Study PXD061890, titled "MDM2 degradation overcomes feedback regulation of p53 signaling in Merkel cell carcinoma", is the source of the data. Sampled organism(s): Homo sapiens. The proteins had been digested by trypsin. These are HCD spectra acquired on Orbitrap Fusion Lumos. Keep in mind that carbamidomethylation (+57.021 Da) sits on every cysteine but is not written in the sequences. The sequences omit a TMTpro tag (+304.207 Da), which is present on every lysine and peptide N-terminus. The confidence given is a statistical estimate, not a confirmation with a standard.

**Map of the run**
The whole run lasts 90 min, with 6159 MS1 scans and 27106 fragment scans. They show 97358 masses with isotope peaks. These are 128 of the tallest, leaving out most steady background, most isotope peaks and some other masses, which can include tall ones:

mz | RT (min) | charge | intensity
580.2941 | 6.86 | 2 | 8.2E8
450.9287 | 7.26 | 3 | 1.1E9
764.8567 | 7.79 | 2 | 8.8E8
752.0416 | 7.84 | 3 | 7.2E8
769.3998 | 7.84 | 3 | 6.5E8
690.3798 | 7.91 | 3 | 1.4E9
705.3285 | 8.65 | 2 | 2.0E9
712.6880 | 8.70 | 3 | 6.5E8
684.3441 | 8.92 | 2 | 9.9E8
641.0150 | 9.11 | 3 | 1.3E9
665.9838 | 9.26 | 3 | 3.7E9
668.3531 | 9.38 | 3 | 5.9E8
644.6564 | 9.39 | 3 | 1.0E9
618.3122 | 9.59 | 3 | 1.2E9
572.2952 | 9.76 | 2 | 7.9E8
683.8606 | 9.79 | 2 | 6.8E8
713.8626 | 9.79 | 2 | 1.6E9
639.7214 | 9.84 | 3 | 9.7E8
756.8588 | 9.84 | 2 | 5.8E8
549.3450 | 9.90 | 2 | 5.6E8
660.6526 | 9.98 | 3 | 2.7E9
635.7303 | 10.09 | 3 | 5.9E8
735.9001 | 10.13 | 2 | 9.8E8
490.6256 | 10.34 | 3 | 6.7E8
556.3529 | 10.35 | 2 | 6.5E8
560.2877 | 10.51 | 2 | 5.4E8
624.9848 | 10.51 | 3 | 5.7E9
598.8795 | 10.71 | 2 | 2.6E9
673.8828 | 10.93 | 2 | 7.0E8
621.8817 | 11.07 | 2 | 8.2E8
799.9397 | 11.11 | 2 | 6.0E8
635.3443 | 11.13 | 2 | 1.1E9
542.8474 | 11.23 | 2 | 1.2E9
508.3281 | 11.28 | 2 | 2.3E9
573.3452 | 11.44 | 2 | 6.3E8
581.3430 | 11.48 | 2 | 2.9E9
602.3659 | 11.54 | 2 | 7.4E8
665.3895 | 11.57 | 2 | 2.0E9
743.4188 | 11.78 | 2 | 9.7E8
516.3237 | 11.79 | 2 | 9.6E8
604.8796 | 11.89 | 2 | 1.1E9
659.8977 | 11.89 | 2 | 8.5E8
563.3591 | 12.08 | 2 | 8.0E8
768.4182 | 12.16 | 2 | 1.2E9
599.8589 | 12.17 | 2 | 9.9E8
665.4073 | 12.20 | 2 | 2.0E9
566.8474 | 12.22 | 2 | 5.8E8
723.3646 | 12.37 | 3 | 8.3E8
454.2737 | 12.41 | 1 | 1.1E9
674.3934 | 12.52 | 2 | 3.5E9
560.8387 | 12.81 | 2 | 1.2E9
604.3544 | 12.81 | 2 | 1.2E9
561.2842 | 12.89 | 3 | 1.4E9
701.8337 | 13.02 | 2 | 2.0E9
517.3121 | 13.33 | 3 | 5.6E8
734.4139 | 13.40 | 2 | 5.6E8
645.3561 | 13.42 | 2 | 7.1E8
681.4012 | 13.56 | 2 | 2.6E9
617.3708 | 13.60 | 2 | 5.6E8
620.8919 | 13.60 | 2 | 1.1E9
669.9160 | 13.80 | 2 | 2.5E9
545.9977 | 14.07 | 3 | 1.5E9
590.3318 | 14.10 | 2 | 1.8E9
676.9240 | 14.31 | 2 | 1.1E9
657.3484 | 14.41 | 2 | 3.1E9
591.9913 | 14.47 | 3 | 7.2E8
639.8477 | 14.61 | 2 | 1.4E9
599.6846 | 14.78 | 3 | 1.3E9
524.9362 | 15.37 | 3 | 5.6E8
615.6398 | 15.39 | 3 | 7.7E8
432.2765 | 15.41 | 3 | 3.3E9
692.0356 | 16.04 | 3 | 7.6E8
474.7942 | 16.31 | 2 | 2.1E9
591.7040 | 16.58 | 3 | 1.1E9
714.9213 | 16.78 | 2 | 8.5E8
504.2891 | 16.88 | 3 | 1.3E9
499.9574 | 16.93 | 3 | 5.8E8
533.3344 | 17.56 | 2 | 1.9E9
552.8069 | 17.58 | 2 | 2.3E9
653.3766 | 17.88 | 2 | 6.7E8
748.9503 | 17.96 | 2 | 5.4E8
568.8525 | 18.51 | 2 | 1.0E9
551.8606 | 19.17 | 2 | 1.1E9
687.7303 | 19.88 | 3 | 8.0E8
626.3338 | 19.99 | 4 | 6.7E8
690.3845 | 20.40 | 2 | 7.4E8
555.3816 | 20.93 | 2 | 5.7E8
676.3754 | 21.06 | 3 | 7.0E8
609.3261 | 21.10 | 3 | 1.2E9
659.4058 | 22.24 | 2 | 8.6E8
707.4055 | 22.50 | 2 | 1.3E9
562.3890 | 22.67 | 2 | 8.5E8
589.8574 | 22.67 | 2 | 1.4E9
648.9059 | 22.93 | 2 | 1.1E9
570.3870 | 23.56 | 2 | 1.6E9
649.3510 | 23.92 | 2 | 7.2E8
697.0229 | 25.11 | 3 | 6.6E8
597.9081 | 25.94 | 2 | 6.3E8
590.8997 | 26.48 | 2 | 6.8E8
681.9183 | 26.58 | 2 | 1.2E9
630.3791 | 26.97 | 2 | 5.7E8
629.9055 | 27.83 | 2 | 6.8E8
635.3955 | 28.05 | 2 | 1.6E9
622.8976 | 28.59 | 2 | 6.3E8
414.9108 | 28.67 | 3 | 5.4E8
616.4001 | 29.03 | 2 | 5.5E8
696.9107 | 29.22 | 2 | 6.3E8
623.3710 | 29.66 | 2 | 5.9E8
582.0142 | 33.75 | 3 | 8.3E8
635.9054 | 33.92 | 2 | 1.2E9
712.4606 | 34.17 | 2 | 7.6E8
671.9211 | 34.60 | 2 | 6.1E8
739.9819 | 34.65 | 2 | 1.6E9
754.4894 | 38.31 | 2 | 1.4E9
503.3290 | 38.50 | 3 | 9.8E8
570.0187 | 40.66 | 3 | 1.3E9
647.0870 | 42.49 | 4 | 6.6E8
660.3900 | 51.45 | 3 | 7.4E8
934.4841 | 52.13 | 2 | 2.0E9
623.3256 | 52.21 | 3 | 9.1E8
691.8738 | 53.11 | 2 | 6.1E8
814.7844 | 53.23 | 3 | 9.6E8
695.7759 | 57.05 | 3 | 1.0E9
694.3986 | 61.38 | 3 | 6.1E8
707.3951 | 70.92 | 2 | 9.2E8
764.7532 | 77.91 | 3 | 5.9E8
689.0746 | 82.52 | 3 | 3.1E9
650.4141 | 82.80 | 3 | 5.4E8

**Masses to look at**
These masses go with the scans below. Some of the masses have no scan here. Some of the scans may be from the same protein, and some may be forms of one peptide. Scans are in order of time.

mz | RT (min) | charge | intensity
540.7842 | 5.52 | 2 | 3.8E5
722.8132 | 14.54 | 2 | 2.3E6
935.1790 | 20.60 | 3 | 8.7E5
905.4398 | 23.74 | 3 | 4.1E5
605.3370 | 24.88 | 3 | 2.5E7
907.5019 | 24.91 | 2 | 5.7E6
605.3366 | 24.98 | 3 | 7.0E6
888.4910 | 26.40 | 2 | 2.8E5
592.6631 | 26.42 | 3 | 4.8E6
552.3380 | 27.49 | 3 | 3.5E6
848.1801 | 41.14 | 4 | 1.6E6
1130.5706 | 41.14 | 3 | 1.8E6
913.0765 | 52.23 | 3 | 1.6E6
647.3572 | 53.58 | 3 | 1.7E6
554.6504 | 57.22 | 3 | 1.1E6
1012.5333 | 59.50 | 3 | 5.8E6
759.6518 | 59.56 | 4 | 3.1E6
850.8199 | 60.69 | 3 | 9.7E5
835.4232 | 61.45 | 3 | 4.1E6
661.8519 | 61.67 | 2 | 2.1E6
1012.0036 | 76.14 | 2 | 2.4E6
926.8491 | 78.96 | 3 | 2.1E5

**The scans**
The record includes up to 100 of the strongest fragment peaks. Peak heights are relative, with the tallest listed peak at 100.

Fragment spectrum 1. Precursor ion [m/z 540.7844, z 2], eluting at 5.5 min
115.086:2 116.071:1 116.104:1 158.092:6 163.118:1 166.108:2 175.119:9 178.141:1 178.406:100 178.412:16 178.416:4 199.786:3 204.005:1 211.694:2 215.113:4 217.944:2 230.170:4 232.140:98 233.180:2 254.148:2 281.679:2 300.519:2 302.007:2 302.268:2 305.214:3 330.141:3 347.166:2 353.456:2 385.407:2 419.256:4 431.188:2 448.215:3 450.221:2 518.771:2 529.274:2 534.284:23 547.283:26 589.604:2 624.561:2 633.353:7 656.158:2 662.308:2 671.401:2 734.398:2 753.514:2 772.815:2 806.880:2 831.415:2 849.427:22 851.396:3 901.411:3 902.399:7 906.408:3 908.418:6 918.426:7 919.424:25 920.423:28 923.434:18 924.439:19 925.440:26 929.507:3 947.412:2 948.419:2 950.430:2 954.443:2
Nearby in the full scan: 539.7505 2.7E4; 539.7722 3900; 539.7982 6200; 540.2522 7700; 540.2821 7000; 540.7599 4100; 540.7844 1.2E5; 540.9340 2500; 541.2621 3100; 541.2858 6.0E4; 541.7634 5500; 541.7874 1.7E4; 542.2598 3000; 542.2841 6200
Assignments: y2 at 232.140 | y5 at 547.283 | b2 at 534.284 | b5 at 849.427 | y1 at 175.119 | b3 at 633.353 | y1-NH3 at 158.092 | b1 at 419.256 | y2-NH3 at 215.113 | y4 at 448.215 | intact tag at 305.214 | y3-NH3 at 330.141 | y3 at 347.166 | y4-NH3 at 431.188 | b5-H2O at 831.415 | y5-H2O at 529.274 | y6 at 662.308 | b4 at 734.398
Plausible peptides:
1) NDVTDGR: 0.99

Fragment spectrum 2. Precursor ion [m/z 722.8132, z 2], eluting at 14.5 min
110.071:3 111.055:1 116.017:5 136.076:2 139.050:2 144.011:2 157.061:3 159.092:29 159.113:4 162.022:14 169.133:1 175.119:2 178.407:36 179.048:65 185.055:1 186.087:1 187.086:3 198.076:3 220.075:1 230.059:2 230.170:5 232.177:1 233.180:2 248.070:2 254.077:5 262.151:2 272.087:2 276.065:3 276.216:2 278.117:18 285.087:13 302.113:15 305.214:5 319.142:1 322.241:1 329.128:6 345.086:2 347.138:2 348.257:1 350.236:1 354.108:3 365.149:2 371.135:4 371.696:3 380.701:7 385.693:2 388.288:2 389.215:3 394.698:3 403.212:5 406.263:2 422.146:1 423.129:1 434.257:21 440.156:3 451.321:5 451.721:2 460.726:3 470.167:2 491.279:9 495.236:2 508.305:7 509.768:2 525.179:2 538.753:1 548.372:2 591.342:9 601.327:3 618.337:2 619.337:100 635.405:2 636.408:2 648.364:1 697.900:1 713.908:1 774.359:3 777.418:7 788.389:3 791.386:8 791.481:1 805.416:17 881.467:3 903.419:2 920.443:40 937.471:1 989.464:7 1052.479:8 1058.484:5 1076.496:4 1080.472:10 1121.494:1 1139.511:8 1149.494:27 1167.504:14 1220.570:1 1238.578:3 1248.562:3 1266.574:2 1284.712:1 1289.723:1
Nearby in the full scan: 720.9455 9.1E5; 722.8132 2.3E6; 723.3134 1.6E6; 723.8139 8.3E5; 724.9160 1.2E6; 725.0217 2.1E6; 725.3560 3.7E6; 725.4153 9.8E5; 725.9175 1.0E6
Assignments: b3 at 619.337 | y1 at 179.048 | b5 at 920.443 | imm(W) at 159.092 | b7-H2O at 1149.494 | b1 at 434.257 | y2 at 278.117 | b4 at 805.416 | WD internal at 302.113 | b7 at 1167.504 | b6 at 1080.472 | b2 at 491.279 | a3 at 591.342 | a7 at 1139.511 | a6 at 1052.479 | a4 at 777.418 | intact tag at 305.214 | a8 at 1238.578 | b8-H2O at 1248.562 | b4-NH3 at 788.389 | b3-H2O at 601.327 | DC internal at 276.065 | a1 at 406.263 | b5-NH3 at 903.419 | y3-H2O at 347.138 | CS-H2O internal at 230.059 | y3 at 365.149 | CS internal at 248.070 | y4 at 525.179 | b8 at 1266.574 | CS-CO internal at 220.075 | GQ internal at 186.087
Plausible peptides:
1) EGQWDCSVC: 0.99

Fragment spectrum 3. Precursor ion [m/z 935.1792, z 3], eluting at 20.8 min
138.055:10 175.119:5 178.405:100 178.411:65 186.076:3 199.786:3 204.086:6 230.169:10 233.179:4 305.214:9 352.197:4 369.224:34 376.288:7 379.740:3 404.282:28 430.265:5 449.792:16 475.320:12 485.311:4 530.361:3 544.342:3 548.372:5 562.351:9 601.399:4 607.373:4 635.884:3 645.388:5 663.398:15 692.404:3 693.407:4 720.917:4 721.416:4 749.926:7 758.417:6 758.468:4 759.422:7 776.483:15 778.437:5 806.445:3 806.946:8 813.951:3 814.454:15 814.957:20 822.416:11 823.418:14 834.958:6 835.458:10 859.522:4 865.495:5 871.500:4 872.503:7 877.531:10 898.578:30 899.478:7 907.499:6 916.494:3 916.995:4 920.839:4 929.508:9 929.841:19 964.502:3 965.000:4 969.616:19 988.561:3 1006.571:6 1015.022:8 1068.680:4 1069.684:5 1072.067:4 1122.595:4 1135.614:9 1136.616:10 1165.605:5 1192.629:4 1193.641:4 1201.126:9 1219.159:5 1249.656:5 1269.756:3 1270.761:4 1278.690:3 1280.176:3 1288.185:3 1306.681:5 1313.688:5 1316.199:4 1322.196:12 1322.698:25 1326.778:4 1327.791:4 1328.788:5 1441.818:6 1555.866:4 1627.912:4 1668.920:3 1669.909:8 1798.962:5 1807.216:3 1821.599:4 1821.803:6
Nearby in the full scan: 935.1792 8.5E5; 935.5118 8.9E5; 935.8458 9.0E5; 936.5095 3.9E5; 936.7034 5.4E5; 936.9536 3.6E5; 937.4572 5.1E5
Assignments: y3 at 369.224 | y5 at 898.578 | b1 at 404.282 | y6 at 969.616 | parent-NH3³⁺ M+1 at 929.841 | y5²⁺ at 449.792 | b4 at 663.398 | b5 at 776.483 | b2 at 475.320 | y17²⁺ M+1 at 835.458 | b8 M+1 at 1136.616 | b6 at 877.531 | parent-NH3³⁺ at 929.508 | b8 at 1135.614 | b3 at 562.351 | intact tag at 305.214 | a1 at 376.288 | y18²⁺ at 899.478 | b7 at 1006.571 | y17²⁺ at 834.958 | y7 M+1 at 1069.684 | b10 at 1249.656 | b11 at 1306.681 | y1 at 175.119 | y11 M+2 at 1328.788 | b4-H2O at 645.388 | y10 M+1 at 1270.761 | y6²⁺ at 485.311 | b9 M+1 at 1193.641 | b6-H2O at 859.522 | y11 M+1 at 1327.791 | y13²⁺ M+1 at 721.416 | y7 at 1068.680 | APK internal at 601.399 | y3-NH3 at 352.197 | b5-H2O at 758.468 | y13²⁺ at 720.917 | y11 at 1326.778 | b9 at 1192.629 | y16²⁺ at 806.445 | y10 at 1269.756 | b7-H2O at 988.561 | y12²⁺ at 692.404 | y17 at 1668.920 | a11 at 1278.690 | b3-H2O at 544.342
Plausible peptides:
1) VASTLTEEGGGGGGGGGSVAPKPPR: 0.99

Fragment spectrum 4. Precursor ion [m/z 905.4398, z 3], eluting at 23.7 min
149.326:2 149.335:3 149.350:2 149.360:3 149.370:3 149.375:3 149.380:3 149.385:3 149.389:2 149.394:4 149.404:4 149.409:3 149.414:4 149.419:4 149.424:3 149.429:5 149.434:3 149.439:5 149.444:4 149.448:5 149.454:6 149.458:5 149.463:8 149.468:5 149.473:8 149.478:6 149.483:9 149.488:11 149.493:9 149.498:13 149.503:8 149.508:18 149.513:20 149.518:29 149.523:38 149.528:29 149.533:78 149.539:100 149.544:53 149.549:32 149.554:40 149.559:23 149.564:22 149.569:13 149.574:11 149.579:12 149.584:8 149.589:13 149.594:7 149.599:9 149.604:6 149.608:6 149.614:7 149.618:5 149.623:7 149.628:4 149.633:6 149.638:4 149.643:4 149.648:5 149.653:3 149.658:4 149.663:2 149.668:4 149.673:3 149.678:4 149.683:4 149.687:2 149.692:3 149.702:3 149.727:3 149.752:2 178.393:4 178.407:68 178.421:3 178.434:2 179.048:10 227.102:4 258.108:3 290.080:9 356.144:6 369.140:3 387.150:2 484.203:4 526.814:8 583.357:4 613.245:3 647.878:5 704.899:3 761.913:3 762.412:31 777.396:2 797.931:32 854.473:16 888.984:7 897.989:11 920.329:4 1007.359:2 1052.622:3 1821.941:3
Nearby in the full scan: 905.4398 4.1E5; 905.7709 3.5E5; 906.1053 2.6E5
Assignments: b9²⁺ at 797.931 | b8²⁺ at 762.412 | b10²⁺ at 854.473 | b11²⁺ at 897.989 | y1 at 179.048 | y2-H2O at 290.080 | b4²⁺ at 526.814 | b11-H2O²⁺ at 888.984 | b6²⁺ at 647.878 | b5²⁺ at 583.357 | y7 at 920.329 | b7²⁺ at 704.899 | b4 at 1052.622 | y8 at 1007.359
Plausible peptides:
1) KAEDIENDALSPEEQEEC: 0.85

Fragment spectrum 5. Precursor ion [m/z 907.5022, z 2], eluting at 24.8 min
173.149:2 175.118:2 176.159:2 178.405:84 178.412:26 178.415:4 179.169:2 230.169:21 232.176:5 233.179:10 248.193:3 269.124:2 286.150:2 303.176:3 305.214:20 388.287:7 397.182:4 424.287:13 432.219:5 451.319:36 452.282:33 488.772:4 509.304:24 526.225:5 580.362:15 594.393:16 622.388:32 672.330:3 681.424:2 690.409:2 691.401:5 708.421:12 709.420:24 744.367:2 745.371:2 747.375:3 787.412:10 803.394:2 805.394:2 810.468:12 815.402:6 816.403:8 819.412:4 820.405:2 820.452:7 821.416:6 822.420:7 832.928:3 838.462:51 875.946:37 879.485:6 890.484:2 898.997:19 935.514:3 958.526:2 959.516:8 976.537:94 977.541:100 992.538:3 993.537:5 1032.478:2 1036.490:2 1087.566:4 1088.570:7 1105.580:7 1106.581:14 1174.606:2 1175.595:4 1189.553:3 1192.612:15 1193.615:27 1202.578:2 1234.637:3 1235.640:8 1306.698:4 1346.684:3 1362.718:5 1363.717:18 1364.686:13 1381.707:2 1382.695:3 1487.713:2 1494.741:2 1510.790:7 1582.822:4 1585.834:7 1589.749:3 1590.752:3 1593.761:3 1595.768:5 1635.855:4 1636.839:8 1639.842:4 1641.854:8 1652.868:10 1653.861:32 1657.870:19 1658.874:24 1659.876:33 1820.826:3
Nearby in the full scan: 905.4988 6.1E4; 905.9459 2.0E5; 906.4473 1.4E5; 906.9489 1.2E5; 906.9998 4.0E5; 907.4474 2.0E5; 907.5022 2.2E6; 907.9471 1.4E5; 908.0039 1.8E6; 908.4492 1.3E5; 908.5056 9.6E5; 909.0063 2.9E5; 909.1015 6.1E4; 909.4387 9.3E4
Assignments: y6 M+1 at 977.541 | y6 at 976.537 | b5 at 838.462 | y1 at 451.319 | b1 at 452.282 | b3 at 622.388 | b2 at 509.304 | b4 at 709.420 | intact tag at 305.214 | a3 at 594.393 | y8 at 1192.612 | y2 at 580.362 | b8 at 1106.581 | a1 at 424.287 | y3 at 708.421 | a5 at 810.468 | y6-NH3 at 959.516 | b5-H2O at 820.452 | b8-H2O at 1088.570 | y7 at 1105.580 | y5 at 879.485 | y10 at 1362.718 | PGNQE internal at 526.225 | y7-H2O at 1087.566 | PGNQ internal at 397.182 | y6²⁺ at 488.772 | y8-NH3 at 1175.595 | b9 at 1234.637 | b7 at 992.538 | b6 at 935.514 | y6-H2O at 958.526 | y3-H2O at 690.409 | a4 at 681.424 | PGN internal at 269.124 | y8-H2O at 1174.606
Plausible peptides:
1) FGISEPGNQEK: 0.99

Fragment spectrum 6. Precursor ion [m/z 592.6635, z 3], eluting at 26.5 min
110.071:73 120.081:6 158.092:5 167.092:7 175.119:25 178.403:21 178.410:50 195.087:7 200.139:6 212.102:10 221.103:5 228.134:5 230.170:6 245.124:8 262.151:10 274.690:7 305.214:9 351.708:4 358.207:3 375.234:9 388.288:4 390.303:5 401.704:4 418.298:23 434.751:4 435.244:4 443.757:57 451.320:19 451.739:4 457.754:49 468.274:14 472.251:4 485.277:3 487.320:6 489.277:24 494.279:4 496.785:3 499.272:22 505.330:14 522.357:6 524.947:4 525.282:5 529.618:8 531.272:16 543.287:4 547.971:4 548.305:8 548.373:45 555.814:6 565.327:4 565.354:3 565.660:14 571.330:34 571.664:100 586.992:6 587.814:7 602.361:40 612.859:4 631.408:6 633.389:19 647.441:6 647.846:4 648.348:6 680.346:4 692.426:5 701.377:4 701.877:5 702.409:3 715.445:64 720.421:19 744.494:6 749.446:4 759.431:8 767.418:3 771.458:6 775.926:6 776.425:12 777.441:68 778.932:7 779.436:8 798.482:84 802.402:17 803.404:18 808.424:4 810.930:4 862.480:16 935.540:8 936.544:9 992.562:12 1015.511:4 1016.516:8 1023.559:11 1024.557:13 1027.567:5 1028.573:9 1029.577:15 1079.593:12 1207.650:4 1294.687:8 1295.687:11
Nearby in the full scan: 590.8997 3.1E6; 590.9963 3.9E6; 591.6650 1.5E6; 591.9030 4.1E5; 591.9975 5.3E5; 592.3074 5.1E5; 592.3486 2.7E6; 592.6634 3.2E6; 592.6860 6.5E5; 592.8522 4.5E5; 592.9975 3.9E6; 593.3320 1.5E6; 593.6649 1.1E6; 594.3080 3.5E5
Assignments: y7-CH4SO at 798.482 | imm(H) at 110.071 | b5 at 777.441 | y6 at 715.445 | b6²⁺ at 457.754 | y5 at 602.361 | parent-CH4SO³⁺ at 571.330 | y1 at 175.119 | y4 at 489.277 | b1 at 418.298 | b4 at 720.421 | b3 at 633.389 | b7²⁺ at 531.272 | y7 at 862.480 | b2 at 505.330 | y9-CH4SO at 992.562 | y10-CH4SO at 1079.593 | y12-CH4SO M+1 at 1295.687 | y2 at 262.151 | y8-CH4SO M+1 at 936.544 | intact tag at 305.214 | y3 at 375.234 | y8-CH4SO at 935.540 | y12-CH4SO at 1294.687 | y2-NH3 at 245.124 | b5-H2O at 759.431 | b8²⁺ at 587.814 | b2-H2O at 487.320 | parent-NH3³⁺ at 586.992 | y1-NH3 at 158.092 | a4 at 692.426 | b10²⁺ M+1 at 701.877 | a1 at 390.303 | y4-NH3 at 472.251 | y11-CH4SO at 1207.650 | b10²⁺ at 701.377 | a5 at 749.446 | y3-NH3 at 358.207 | b4-H2O at 702.409
Plausible peptides:
1) LSQSGHM[+15.9949]LLNLSR: 0.99

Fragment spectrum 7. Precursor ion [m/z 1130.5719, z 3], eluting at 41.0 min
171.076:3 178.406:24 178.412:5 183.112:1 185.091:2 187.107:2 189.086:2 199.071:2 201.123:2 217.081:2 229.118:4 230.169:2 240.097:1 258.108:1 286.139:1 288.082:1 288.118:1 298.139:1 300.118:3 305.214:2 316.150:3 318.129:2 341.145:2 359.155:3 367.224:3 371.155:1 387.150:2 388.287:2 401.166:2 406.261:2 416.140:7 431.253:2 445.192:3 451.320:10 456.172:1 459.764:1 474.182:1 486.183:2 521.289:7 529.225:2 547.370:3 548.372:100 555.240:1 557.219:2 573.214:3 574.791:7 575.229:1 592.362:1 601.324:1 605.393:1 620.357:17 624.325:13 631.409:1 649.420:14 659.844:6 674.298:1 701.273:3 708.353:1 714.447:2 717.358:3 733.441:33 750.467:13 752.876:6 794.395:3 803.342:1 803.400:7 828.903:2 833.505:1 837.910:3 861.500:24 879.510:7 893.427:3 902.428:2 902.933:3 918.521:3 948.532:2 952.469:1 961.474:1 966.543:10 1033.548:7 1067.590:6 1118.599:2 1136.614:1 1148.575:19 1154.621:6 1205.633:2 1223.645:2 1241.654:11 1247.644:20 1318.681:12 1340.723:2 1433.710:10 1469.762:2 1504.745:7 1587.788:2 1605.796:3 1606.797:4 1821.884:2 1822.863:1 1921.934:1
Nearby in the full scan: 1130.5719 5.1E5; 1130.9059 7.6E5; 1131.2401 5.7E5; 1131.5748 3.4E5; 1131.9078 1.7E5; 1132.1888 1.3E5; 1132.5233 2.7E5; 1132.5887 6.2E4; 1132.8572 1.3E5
Assignments: y2 at 548.372 | b4 at 733.441 | b5 at 861.500 | b9 at 1247.644 | b8 at 1148.575 | b3 at 620.357 | y3 at 649.420 | y4 at 750.467 | b10 at 1318.681 | y9 at 1241.654 | b11 at 1433.710 | y6 at 966.543 | y1 at 451.320 | b2 at 521.289 | y5 at 879.510 | b7 at 1033.548 | b12 at 1504.745 | QGDD internal at 416.140 | y7 at 1067.590 | y8 at 1154.621 | b13 M+1 at 1606.797 | EV internal at 229.118 | b13 at 1605.796 | TSE-H2O internal at 300.118 | b6 at 918.521 | y4-NH3²⁺ at 367.224 | SEV internal at 316.150 | ADAT internal at 359.155 | TS-H2O internal at 171.076 | SEVE internal at 445.192 | b1 at 406.261 | GDDV internal at 387.150 | y10 at 1340.723 | y9-H2O at 1223.645 | y5-H2O²⁺ at 431.253 | y11 at 1469.762 | intact tag at 305.214 | y6-H2O at 948.532 | EV-CO internal at 201.123 | TS internal at 189.086 | b13-H2O at 1587.788 | VS internal at 187.107 | SE internal at 217.081 | TSE internal at 318.129 | SE-H2O internal at 199.071 | DDVA internal at 401.166 | DVA internal at 286.139 | SEV-H2O internal at 298.139 | y8-H2O at 1136.614 | ADA internal at 258.108 | a5 at 833.505 | y3-H2O at 631.409 | GDD internal at 288.082 | DAT internal at 288.118 | a3 at 592.362
Plausible peptides:
1) TDVIQGDDVADATSEVEVSSTSETTPK: 0.99

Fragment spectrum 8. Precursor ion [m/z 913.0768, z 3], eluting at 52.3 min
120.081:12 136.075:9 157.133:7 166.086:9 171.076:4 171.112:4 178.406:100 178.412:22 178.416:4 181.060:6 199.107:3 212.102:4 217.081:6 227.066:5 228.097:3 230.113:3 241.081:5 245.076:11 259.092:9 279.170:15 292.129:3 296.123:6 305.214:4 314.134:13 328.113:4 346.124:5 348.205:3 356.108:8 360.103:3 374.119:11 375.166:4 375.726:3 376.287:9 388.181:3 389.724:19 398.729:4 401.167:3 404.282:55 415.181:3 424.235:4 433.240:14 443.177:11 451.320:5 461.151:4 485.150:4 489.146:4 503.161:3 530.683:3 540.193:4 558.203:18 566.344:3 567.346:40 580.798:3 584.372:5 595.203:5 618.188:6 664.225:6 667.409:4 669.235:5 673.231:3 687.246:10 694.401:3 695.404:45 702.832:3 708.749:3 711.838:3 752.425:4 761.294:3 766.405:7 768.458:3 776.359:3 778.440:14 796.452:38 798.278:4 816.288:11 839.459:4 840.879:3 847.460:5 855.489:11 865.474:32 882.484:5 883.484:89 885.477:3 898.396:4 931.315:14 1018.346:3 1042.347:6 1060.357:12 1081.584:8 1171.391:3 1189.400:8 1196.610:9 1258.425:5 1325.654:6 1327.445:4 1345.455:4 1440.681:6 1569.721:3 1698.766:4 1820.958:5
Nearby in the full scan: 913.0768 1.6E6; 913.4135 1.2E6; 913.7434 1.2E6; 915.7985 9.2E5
Assignments: b5 at 883.484 | b1 at 404.282 | b3 at 695.404 | b2 at 567.346 | b4 at 796.452 | b5-H2O at 865.474 | PTDED internal at 558.203 | y2 at 279.170 | b4-H2O at 778.440 | PTD internal at 314.134 | imm(F) at 120.081 | DE internal at 245.076 | EDE internal at 374.119 | PTDE internal at 443.177 | a5 at 855.489 | PTDEDE internal at 687.246 | imm(Y) at 136.075 | b8 at 1196.610 | y1 at 166.086 | EE internal at 259.092 | a1 at 376.287 | b7 at 1081.584 | EDE-H2O internal at 356.108 | PTD-H2O internal at 296.123 | TD internal at 217.081 | b10 at 1440.681 | b9 at 1325.654 | EE-H2O internal at 241.081 | DE-H2O internal at 227.066 | TDE internal at 346.124 | DEDE internal at 489.146 | TDE-H2O internal at 328.113 | b12 at 1698.766 | TDED internal at 461.151 | QT-H2O internal at 212.102 | intact tag at 305.214 | PT-CO internal at 171.112 | a3 at 667.409 | YQ internal at 292.129 | SPTD internal at 401.167 | DED internal at 360.103 | PT internal at 199.107 | EDEE internal at 503.161 | QT internal at 230.113 | b11 at 1569.721 | a4 at 768.458
Plausible peptides:
1) VYQTSPTDEDEEDEESSAAALF: 0.99

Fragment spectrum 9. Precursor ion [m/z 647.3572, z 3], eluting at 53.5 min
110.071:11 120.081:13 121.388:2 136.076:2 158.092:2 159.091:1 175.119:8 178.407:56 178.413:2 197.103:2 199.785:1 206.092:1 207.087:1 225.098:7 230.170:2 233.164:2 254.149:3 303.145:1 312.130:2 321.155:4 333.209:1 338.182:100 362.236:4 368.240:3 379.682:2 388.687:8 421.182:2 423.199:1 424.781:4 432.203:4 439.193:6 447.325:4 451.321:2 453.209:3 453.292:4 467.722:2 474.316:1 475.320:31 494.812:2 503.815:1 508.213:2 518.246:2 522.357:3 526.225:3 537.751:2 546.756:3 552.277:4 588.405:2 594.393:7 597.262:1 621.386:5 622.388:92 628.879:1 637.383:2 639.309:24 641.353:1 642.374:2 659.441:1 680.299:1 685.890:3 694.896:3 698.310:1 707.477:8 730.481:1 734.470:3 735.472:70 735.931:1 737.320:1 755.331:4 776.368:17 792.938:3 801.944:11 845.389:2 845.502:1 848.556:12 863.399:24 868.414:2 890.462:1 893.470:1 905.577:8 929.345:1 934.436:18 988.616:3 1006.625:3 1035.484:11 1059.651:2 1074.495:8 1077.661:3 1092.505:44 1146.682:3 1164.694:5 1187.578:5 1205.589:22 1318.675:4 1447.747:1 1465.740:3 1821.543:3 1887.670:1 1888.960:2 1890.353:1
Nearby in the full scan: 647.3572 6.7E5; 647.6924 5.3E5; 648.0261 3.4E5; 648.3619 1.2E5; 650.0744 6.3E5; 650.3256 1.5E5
Assignments: y2 at 338.182 | b3 at 622.388 | b4 at 735.472 | y10 at 1092.505 | b2 at 475.320 | y5 at 639.309 | y7 at 863.399 | y11 at 1205.589 | y8 at 934.436 | y6 at 776.368 | imm(F) at 120.081 | b5 at 848.556 | imm(H) at 110.071 | y9 at 1035.484 | b13²⁺ at 801.944 | y10-H2O at 1074.495 | y1 at 175.119 | b6 at 905.577 | a4 at 707.477 | y6²⁺ at 388.687 | SH internal at 225.098 | a3 at 594.393 | HSVD internal at 439.193 | b9 at 1164.694 | y11-H2O at 1187.578 | y2-NH3 at 321.155 | y4 at 552.277 | b1 at 362.236 | y7²⁺ at 432.203 | y12 at 1318.675 | a2 at 447.325 | b7 at 1006.625 | y3 at 453.209 | b13-H2O²⁺ at 792.938 | b11-H2O²⁺ at 685.890 | b8 at 1077.661 | b9-H2O at 1146.682 | b11²⁺ at 694.896 | y13 at 1465.740 | y10²⁺ at 546.756 | b7-H2O at 988.616 | y8²⁺ at 467.722 | y7-H2O at 845.389 | b8-H2O at 1059.651 | SHS internal at 312.130 | y6-H2O²⁺ at 379.682 | y9²⁺ at 518.246 | y1-NH3 at 158.092 | b10-H2O²⁺ at 642.374 | imm(Y) at 136.076 | SH-CO internal at 197.103 | y10-H2O²⁺ at 537.751 | parent-H2O³⁺ at 641.353 | SH-H2O internal at 207.087 | y7-H2O²⁺ at 423.199
Plausible peptides:
1) GLFILGTASHSVDYR: 0.99

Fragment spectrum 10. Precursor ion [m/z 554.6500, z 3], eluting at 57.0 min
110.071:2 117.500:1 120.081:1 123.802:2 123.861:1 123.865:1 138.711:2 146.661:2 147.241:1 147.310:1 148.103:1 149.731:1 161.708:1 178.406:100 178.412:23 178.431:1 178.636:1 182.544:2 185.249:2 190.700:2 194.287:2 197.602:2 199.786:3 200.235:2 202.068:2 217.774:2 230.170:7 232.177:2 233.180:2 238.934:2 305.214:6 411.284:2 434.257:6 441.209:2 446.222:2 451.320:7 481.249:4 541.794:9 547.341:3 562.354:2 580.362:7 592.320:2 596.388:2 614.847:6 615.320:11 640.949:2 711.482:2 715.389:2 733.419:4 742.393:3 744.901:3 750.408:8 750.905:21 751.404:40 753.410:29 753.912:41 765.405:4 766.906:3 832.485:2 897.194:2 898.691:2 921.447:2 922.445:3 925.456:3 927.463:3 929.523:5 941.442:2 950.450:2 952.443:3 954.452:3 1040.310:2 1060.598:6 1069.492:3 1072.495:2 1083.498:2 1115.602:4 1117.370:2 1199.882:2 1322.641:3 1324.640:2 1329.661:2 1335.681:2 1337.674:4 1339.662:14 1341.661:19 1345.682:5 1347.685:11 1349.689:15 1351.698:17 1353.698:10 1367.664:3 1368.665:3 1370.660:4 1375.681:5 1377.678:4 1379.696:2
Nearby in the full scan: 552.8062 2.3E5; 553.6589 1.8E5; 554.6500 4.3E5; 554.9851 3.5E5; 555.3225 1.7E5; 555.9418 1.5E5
Assignments: y1 at 451.320 | y2 at 580.362 | intact tag at 305.214 | y7²⁺ at 614.847 | b1 at 434.257 | y5 at 929.523 | y6 at 1115.602 | b3 at 733.419 | b2 at 547.341 | b4 at 832.485 | y2-H2O at 562.354
Plausible peptides:
1) ELWVIDEK plus a sodium ion in place of a proton (+21.982 Da), site not determined: 0.40

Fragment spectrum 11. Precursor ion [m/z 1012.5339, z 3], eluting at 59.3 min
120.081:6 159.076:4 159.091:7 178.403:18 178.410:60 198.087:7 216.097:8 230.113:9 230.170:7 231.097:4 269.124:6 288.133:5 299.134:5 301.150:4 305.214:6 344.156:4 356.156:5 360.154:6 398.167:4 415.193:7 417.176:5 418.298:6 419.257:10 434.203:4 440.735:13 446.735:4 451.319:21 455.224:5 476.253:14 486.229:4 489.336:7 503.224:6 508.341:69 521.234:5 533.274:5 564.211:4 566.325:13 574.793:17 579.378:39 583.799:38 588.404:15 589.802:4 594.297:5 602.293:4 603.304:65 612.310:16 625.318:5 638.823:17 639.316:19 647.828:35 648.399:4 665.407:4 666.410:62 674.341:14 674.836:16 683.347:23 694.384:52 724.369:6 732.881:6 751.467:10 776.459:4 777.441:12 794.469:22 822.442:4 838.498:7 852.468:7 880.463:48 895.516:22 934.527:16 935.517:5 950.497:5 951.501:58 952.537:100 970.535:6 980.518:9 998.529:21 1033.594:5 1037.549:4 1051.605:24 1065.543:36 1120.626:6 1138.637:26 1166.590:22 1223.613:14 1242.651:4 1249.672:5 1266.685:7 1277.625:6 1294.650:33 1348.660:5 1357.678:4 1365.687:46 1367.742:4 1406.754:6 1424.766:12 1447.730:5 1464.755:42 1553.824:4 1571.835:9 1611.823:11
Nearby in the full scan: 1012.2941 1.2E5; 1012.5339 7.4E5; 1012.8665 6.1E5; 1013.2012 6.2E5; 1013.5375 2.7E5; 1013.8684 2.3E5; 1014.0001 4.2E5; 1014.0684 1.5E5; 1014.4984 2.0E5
Assignments: y7 at 952.537 | y2 at 508.341 | y4 at 666.410 | b5 at 951.501 | b3 at 694.384 | b4 at 880.463 | b10 at 1365.687 | b11 at 1464.755 | y3 at 579.378 | b6 at 1065.543 | b9 at 1294.650 | y9 at 1138.637 | y8 at 1051.605 | y6 at 895.516 | y5 at 794.469 | b7 at 1166.590 | y1 at 451.319 | y7-H2O at 934.527 | b8 at 1223.613 | b2 at 566.325 | y12 at 1424.766 | y5-NH3 at 777.441 | b12 at 1611.823 | b1 at 419.257 | y13 at 1571.835 | TQ internal at 230.113 | NT internal at 216.097 | imm(W) at 159.091 | a4 at 852.468 | y10 at 1266.685 | NT-H2O internal at 198.087 | y12-H2O at 1406.754 | b9-NH3 at 1277.625 | intact tag at 305.214 | imm(F) at 120.081 | y9-H2O at 1120.626 | y10-NH3 at 1249.672 | y8-H2O at 1033.594 | b11-NH3 at 1447.730 | b10-NH3 at 1348.660 | y11 at 1367.742 | ANTG internal at 344.156 | FGTQ internal at 434.203 | y13-H2O at 1553.824 | TG internal at 159.076 | TGAA internal at 301.150 | a6 at 1037.549 | y5-H2O at 776.459 | y4-H2O at 648.399
Plausible peptides:
1) NFQWANTGAAVFGTQSVGTQSAGK: 0.99

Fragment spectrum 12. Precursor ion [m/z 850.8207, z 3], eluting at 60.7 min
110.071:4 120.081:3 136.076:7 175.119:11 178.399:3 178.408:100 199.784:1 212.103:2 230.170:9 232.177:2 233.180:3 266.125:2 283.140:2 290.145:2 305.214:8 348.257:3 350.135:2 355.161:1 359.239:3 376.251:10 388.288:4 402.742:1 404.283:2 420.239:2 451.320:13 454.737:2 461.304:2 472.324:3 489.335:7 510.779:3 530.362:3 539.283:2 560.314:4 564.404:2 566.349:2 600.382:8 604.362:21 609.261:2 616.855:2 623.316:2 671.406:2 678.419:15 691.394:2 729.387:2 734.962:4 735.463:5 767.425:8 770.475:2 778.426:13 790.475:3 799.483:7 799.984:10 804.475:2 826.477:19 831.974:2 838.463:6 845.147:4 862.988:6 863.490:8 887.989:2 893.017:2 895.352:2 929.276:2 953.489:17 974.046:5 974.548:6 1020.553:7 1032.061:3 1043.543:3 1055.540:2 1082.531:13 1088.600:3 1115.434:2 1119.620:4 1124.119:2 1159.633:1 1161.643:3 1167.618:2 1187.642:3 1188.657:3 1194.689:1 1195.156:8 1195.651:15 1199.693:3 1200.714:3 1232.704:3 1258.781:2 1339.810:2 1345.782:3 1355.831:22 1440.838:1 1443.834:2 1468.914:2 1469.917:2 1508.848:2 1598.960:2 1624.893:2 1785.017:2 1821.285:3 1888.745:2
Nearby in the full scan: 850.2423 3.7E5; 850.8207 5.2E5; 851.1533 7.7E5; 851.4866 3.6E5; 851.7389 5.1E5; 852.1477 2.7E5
Assignments: y9 at 1355.831 | b3 at 604.362 | y7 at 826.477 | b6 at 953.489 | y9²⁺ at 678.419 | b7 at 1082.531 | y1 at 175.119 | b1 at 376.251 | y11²⁺ M+1 at 799.984 | b4 at 767.425 | y5 at 600.382 | intact tag at 305.214 | b10²⁺ M+1 at 863.490 | imm(Y) at 136.076 | y11²⁺ at 799.483 | b2 at 489.335 | b5 at 838.463 | y14²⁺ M+1 at 974.548 | b10²⁺ at 862.988 | y10²⁺ M+1 at 735.463 | y14²⁺ at 974.046 | y10²⁺ at 734.962 | parent-NH3³⁺ at 845.147 | b16²⁺ at 1188.657 | y4 at 472.324 | a1 at 348.257 | y11-H2O²⁺ at 790.475 | y3 at 359.239 | y10 M+1 at 1469.917 | y8 at 1258.781 | DYA internal at 350.135 | y10 at 1468.914 | PEQLA internal at 539.283 | PEQ internal at 355.161
Plausible peptides:
1) ALDYADELPKPEQLAIR: 0.99

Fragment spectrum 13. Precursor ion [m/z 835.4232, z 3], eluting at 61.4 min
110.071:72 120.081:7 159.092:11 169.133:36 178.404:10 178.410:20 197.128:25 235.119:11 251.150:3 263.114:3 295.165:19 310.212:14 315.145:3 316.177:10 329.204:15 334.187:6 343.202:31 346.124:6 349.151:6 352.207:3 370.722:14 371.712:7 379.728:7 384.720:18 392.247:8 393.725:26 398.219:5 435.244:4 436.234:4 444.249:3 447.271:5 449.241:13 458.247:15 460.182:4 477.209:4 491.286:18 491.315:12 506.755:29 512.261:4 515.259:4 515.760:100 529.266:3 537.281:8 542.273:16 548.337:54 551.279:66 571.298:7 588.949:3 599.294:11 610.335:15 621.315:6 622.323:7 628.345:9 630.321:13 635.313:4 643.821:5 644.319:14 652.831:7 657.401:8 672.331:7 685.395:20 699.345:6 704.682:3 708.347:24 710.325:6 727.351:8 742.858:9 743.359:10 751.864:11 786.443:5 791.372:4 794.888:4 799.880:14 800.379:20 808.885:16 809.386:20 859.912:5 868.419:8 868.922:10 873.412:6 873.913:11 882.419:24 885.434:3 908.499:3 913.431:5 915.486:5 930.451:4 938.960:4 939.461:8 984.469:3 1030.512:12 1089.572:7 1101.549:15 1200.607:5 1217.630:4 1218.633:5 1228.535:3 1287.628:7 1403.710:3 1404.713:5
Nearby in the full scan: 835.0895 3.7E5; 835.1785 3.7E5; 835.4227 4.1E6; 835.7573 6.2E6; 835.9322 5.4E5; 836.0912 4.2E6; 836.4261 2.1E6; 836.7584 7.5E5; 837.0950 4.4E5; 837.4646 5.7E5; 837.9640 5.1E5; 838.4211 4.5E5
Assignments: b7²⁺ at 515.760 | imm(H) at 110.071 | b8²⁺ at 551.279 | b3 at 548.337 | PV-CO internal at 169.133 | b4²⁺ at 343.202 | b7-H2O²⁺ at 506.755 | b5²⁺ at 393.725 | PV internal at 197.128 | b13²⁺ at 882.419 | b10²⁺ at 708.347 | b4 at 685.395 | b12-NH3²⁺ at 800.379 | b12²⁺ M+1 at 809.386 | y2 at 295.165 | y4 at 491.286 | b5-H2O²⁺ at 384.720 | b12²⁺ at 808.885 | b8-H2O²⁺ at 542.273 | b8 at 1101.549 | b6²⁺ at 458.247 | b12-H2O²⁺ at 799.880 | PVI internal at 310.212 | b9²⁺ at 644.319 | b6-H2O²⁺ at 449.241 | b7 at 1030.512 | b2 at 491.315 | b11²⁺ at 751.864 | imm(W) at 159.092 | HP internal at 235.119 | b13-NH3²⁺ at 873.913 | b11-H2O²⁺ M+1 at 743.359 | y5 at 628.345 | b11-H2O²⁺ at 742.858 | a4 at 657.401 | b1 at 392.247 | b14²⁺ M+1 at 939.461 | y9 at 1089.572 | imm(F) at 120.081 | b9 at 1287.628 | b13-H2O²⁺ at 873.412 | b10-H2O²⁺ at 699.345 | HPV internal at 334.187 | SNF internal at 349.151 | TED internal at 346.124 | b5 at 786.443 | y11 M+1 at 1404.713 | y10-NH3 at 1200.607 | y14²⁺ at 859.912 | FLH internal at 398.219 | LHPV internal at 447.271 | b6 at 915.486 | y10 M+1 at 1218.633 | y10 at 1217.630 | b14-NH3²⁺ at 930.451 | b9-H2O²⁺ at 635.313 | b14²⁺ at 938.960 | QSNF internal at 477.209 | NFLH internal at 512.261 | y11 at 1403.710 | LH internal at 251.150 | WQ internal at 315.145
Plausible peptides:
1) SVGHTEDAWQSNFLHPVIY: 0.99

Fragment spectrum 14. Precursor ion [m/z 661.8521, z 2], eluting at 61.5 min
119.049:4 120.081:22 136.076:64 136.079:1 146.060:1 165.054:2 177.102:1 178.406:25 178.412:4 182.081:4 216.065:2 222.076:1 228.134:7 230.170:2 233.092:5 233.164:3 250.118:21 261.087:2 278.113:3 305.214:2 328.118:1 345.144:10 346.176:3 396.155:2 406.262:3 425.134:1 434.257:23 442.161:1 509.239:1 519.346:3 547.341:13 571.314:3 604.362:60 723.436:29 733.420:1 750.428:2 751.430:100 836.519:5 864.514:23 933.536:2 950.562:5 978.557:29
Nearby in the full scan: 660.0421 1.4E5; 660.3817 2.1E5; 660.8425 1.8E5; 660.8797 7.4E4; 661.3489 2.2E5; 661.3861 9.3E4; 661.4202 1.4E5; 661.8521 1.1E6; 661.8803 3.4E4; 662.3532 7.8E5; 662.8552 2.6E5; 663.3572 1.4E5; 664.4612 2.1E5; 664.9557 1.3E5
Assignments: b4 at 751.430 | imm(Y) at 136.076 | b3 at 604.362 | a4 at 723.436 | b6 at 978.557 | b5 at 864.514 | b1 at 434.257 | imm(F) at 120.081 | NY-CO internal at 250.118 | b2 at 547.341 | y2 at 345.144 | IN internal at 228.134 | a6 at 950.562 | a5 at 836.519 | y1 at 182.081 | a1 at 406.262 | a2 at 519.346 | NY internal at 278.113 | intact tag at 305.214 | y3-NH3 at 442.161 | b4-H2O at 733.420
Plausible peptides:
1) EIGFINYY: 0.99

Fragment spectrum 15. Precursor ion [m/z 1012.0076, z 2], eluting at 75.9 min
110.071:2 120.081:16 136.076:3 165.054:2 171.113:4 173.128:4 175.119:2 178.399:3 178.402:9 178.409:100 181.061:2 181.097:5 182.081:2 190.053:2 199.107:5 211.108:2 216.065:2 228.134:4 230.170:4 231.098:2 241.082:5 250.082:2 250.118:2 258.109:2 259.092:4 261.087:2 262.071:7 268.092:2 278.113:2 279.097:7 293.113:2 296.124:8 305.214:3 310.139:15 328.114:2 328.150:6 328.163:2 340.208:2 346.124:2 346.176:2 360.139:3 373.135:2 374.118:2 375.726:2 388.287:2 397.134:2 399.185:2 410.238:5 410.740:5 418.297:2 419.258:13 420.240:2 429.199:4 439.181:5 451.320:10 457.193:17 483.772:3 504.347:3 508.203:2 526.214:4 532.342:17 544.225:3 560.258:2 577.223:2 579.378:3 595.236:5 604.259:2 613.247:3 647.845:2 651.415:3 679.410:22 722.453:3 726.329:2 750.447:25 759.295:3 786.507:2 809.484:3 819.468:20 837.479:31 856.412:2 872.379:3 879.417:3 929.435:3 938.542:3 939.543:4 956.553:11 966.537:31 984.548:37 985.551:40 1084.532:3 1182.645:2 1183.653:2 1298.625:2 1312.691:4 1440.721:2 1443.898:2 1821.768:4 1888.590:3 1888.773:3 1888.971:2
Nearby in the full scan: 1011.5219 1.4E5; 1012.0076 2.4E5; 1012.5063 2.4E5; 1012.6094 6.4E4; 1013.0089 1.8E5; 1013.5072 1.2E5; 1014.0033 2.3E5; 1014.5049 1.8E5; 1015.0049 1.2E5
Assignments: b6 M+1 at 985.551 | b6 at 984.548 | b5 at 837.479 | b6-H2O at 966.537 | b4 at 750.447 | b3 at 679.410 | b5-H2O at 819.468 | b2 at 532.342 | PTEE internal at 457.193 | imm(F) at 120.081 | PTE-H2O internal at 310.139 | b1 at 419.258 | a6 at 956.553 | y2 at 296.124 | y2-NH3 at 279.097 | PTE internal at 328.150 | a5 at 809.484 | imm(Y) at 136.076 | PTEES internal at 544.225 | a4 at 722.453 | TEE internal at 360.139 | a2 at 504.347 | intact tag at 305.214 | a3 at 651.415 | y1 at 182.081 | b10 at 1440.721 | y2-H2O at 278.113 | b8 M+1 at 1183.653 | EES internal at 346.124 | FPT-H2O internal at 328.163 | EES-H2O internal at 328.114 | FPT internal at 346.176 | b8 at 1182.645
Plausible peptides:
1) NLFASFPTEESSINY: 0.99

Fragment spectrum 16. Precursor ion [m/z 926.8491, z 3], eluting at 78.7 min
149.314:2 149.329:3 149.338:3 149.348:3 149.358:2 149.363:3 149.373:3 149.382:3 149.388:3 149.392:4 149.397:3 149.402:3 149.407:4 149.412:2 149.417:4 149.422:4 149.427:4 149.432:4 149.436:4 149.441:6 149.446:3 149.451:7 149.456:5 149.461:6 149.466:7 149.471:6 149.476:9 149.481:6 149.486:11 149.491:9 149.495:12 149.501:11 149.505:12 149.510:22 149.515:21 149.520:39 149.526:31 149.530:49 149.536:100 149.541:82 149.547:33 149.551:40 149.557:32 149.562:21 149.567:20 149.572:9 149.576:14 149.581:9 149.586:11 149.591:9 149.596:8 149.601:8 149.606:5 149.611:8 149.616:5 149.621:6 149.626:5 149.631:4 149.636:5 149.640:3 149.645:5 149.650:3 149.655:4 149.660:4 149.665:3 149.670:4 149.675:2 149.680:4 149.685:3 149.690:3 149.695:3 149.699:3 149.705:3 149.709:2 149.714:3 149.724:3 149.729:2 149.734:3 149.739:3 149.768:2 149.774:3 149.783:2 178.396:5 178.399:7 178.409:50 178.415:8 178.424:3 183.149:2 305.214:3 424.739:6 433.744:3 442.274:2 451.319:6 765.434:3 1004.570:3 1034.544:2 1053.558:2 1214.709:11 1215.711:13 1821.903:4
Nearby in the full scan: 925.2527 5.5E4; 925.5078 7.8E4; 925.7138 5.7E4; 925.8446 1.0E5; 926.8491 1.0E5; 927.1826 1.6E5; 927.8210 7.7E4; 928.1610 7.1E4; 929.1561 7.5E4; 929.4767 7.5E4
Assignments: y11 M+1 at 1215.711 | y11 at 1214.709 | b5-H2O²⁺ at 424.739 | b5²⁺ at 433.744 | intact tag at 305.214 | y9 at 1004.570 | b4 at 765.434 | b6-H2O at 1034.544 | b1 at 442.274
Plausible peptides:
1) HHSVTWPATELPITQLTSSIVR at M+1: 0.45

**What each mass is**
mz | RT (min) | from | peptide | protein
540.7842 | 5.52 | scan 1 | NDVTDGR | RANBP2 (or a close relative)
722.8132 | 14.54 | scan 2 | EGQWDCSVC | RANBP2
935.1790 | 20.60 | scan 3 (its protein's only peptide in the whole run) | VASTLTEEGGGGGGGGGSVAPKPPR | ZNF384 (rests on one peptide)
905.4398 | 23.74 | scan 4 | KAEDIENDALSPEEQEEC | RANBP2 (or a close relative)
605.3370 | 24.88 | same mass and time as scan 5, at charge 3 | FGISEPGNQEK | RANBP2 (or a close relative)
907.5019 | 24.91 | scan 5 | FGISEPGNQEK | RANBP2 (or a close relative)
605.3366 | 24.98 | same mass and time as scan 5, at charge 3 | FGISEPGNQEK | RANBP2 (or a close relative)
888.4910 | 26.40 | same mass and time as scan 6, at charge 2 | LSQSGHM[+15.9949]LLNLSR | RANBP2 (or a close relative)
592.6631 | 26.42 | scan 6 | LSQSGHM[+15.9949]LLNLSR | RANBP2 (or a close relative)
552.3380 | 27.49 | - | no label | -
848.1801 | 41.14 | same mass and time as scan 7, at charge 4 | TDVIQGDDVADATSEVEVSSTSETTPK | RANBP2
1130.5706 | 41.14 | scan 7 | TDVIQGDDVADATSEVEVSSTSETTPK | RANBP2
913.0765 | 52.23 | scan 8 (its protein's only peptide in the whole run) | VYQTSPTDEDEEDEESSAAALF | TNIK (rests on one peptide)
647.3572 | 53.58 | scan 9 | GLFILGTASHSVDYR | FOXRED2
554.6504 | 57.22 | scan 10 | ELWVIDEK, carrying a sodium ion in place of a proton (+21.982 Da) at an undetermined site (only a guess) | ETFDH, if the peptide is right
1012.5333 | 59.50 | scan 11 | NFQWANTGAAVFGTQSVGTQSAGK | RANBP2
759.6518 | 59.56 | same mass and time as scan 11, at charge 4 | NFQWANTGAAVFGTQSVGTQSAGK | RANBP2
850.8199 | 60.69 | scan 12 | ALDYADELPKPEQLAIR | RANBP2
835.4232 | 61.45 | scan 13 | SVGHTEDAWQSNFLHPVIY | FOXRED2
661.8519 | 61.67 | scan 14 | EIGFINYY | PUS7
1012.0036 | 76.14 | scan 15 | NLFASFPTEESSINY | RANBP2
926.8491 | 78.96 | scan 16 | HHSVTWPATELPITQLTSSIVR at M+1 (only a guess) | FOXRED2, if the peptide is right

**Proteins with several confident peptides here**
- Scans 1, 2, 4, 5, 6, 7, 11, 12 and 15: 9 peptides of E3 SUMO-protein ligase RanBP2 (RANBP2, P49792). These scans cover residues 107-113, 351-363, 690-707, 1268-1284, 1607-1615, 1900-1910, 2480-2506, 2595-2609 and 2869-2892 of its 3224 residues. 4 of the peptides could also come from a close relative.
- Scans 9 and 13: 2 peptides of FAD-dependent oxidoreductase domain-containing protein 2 (FOXRED2, Q8IWF2). These scans cover residues 378-392 and 516-534 of its 684 residues. Scan 16 may belong here too.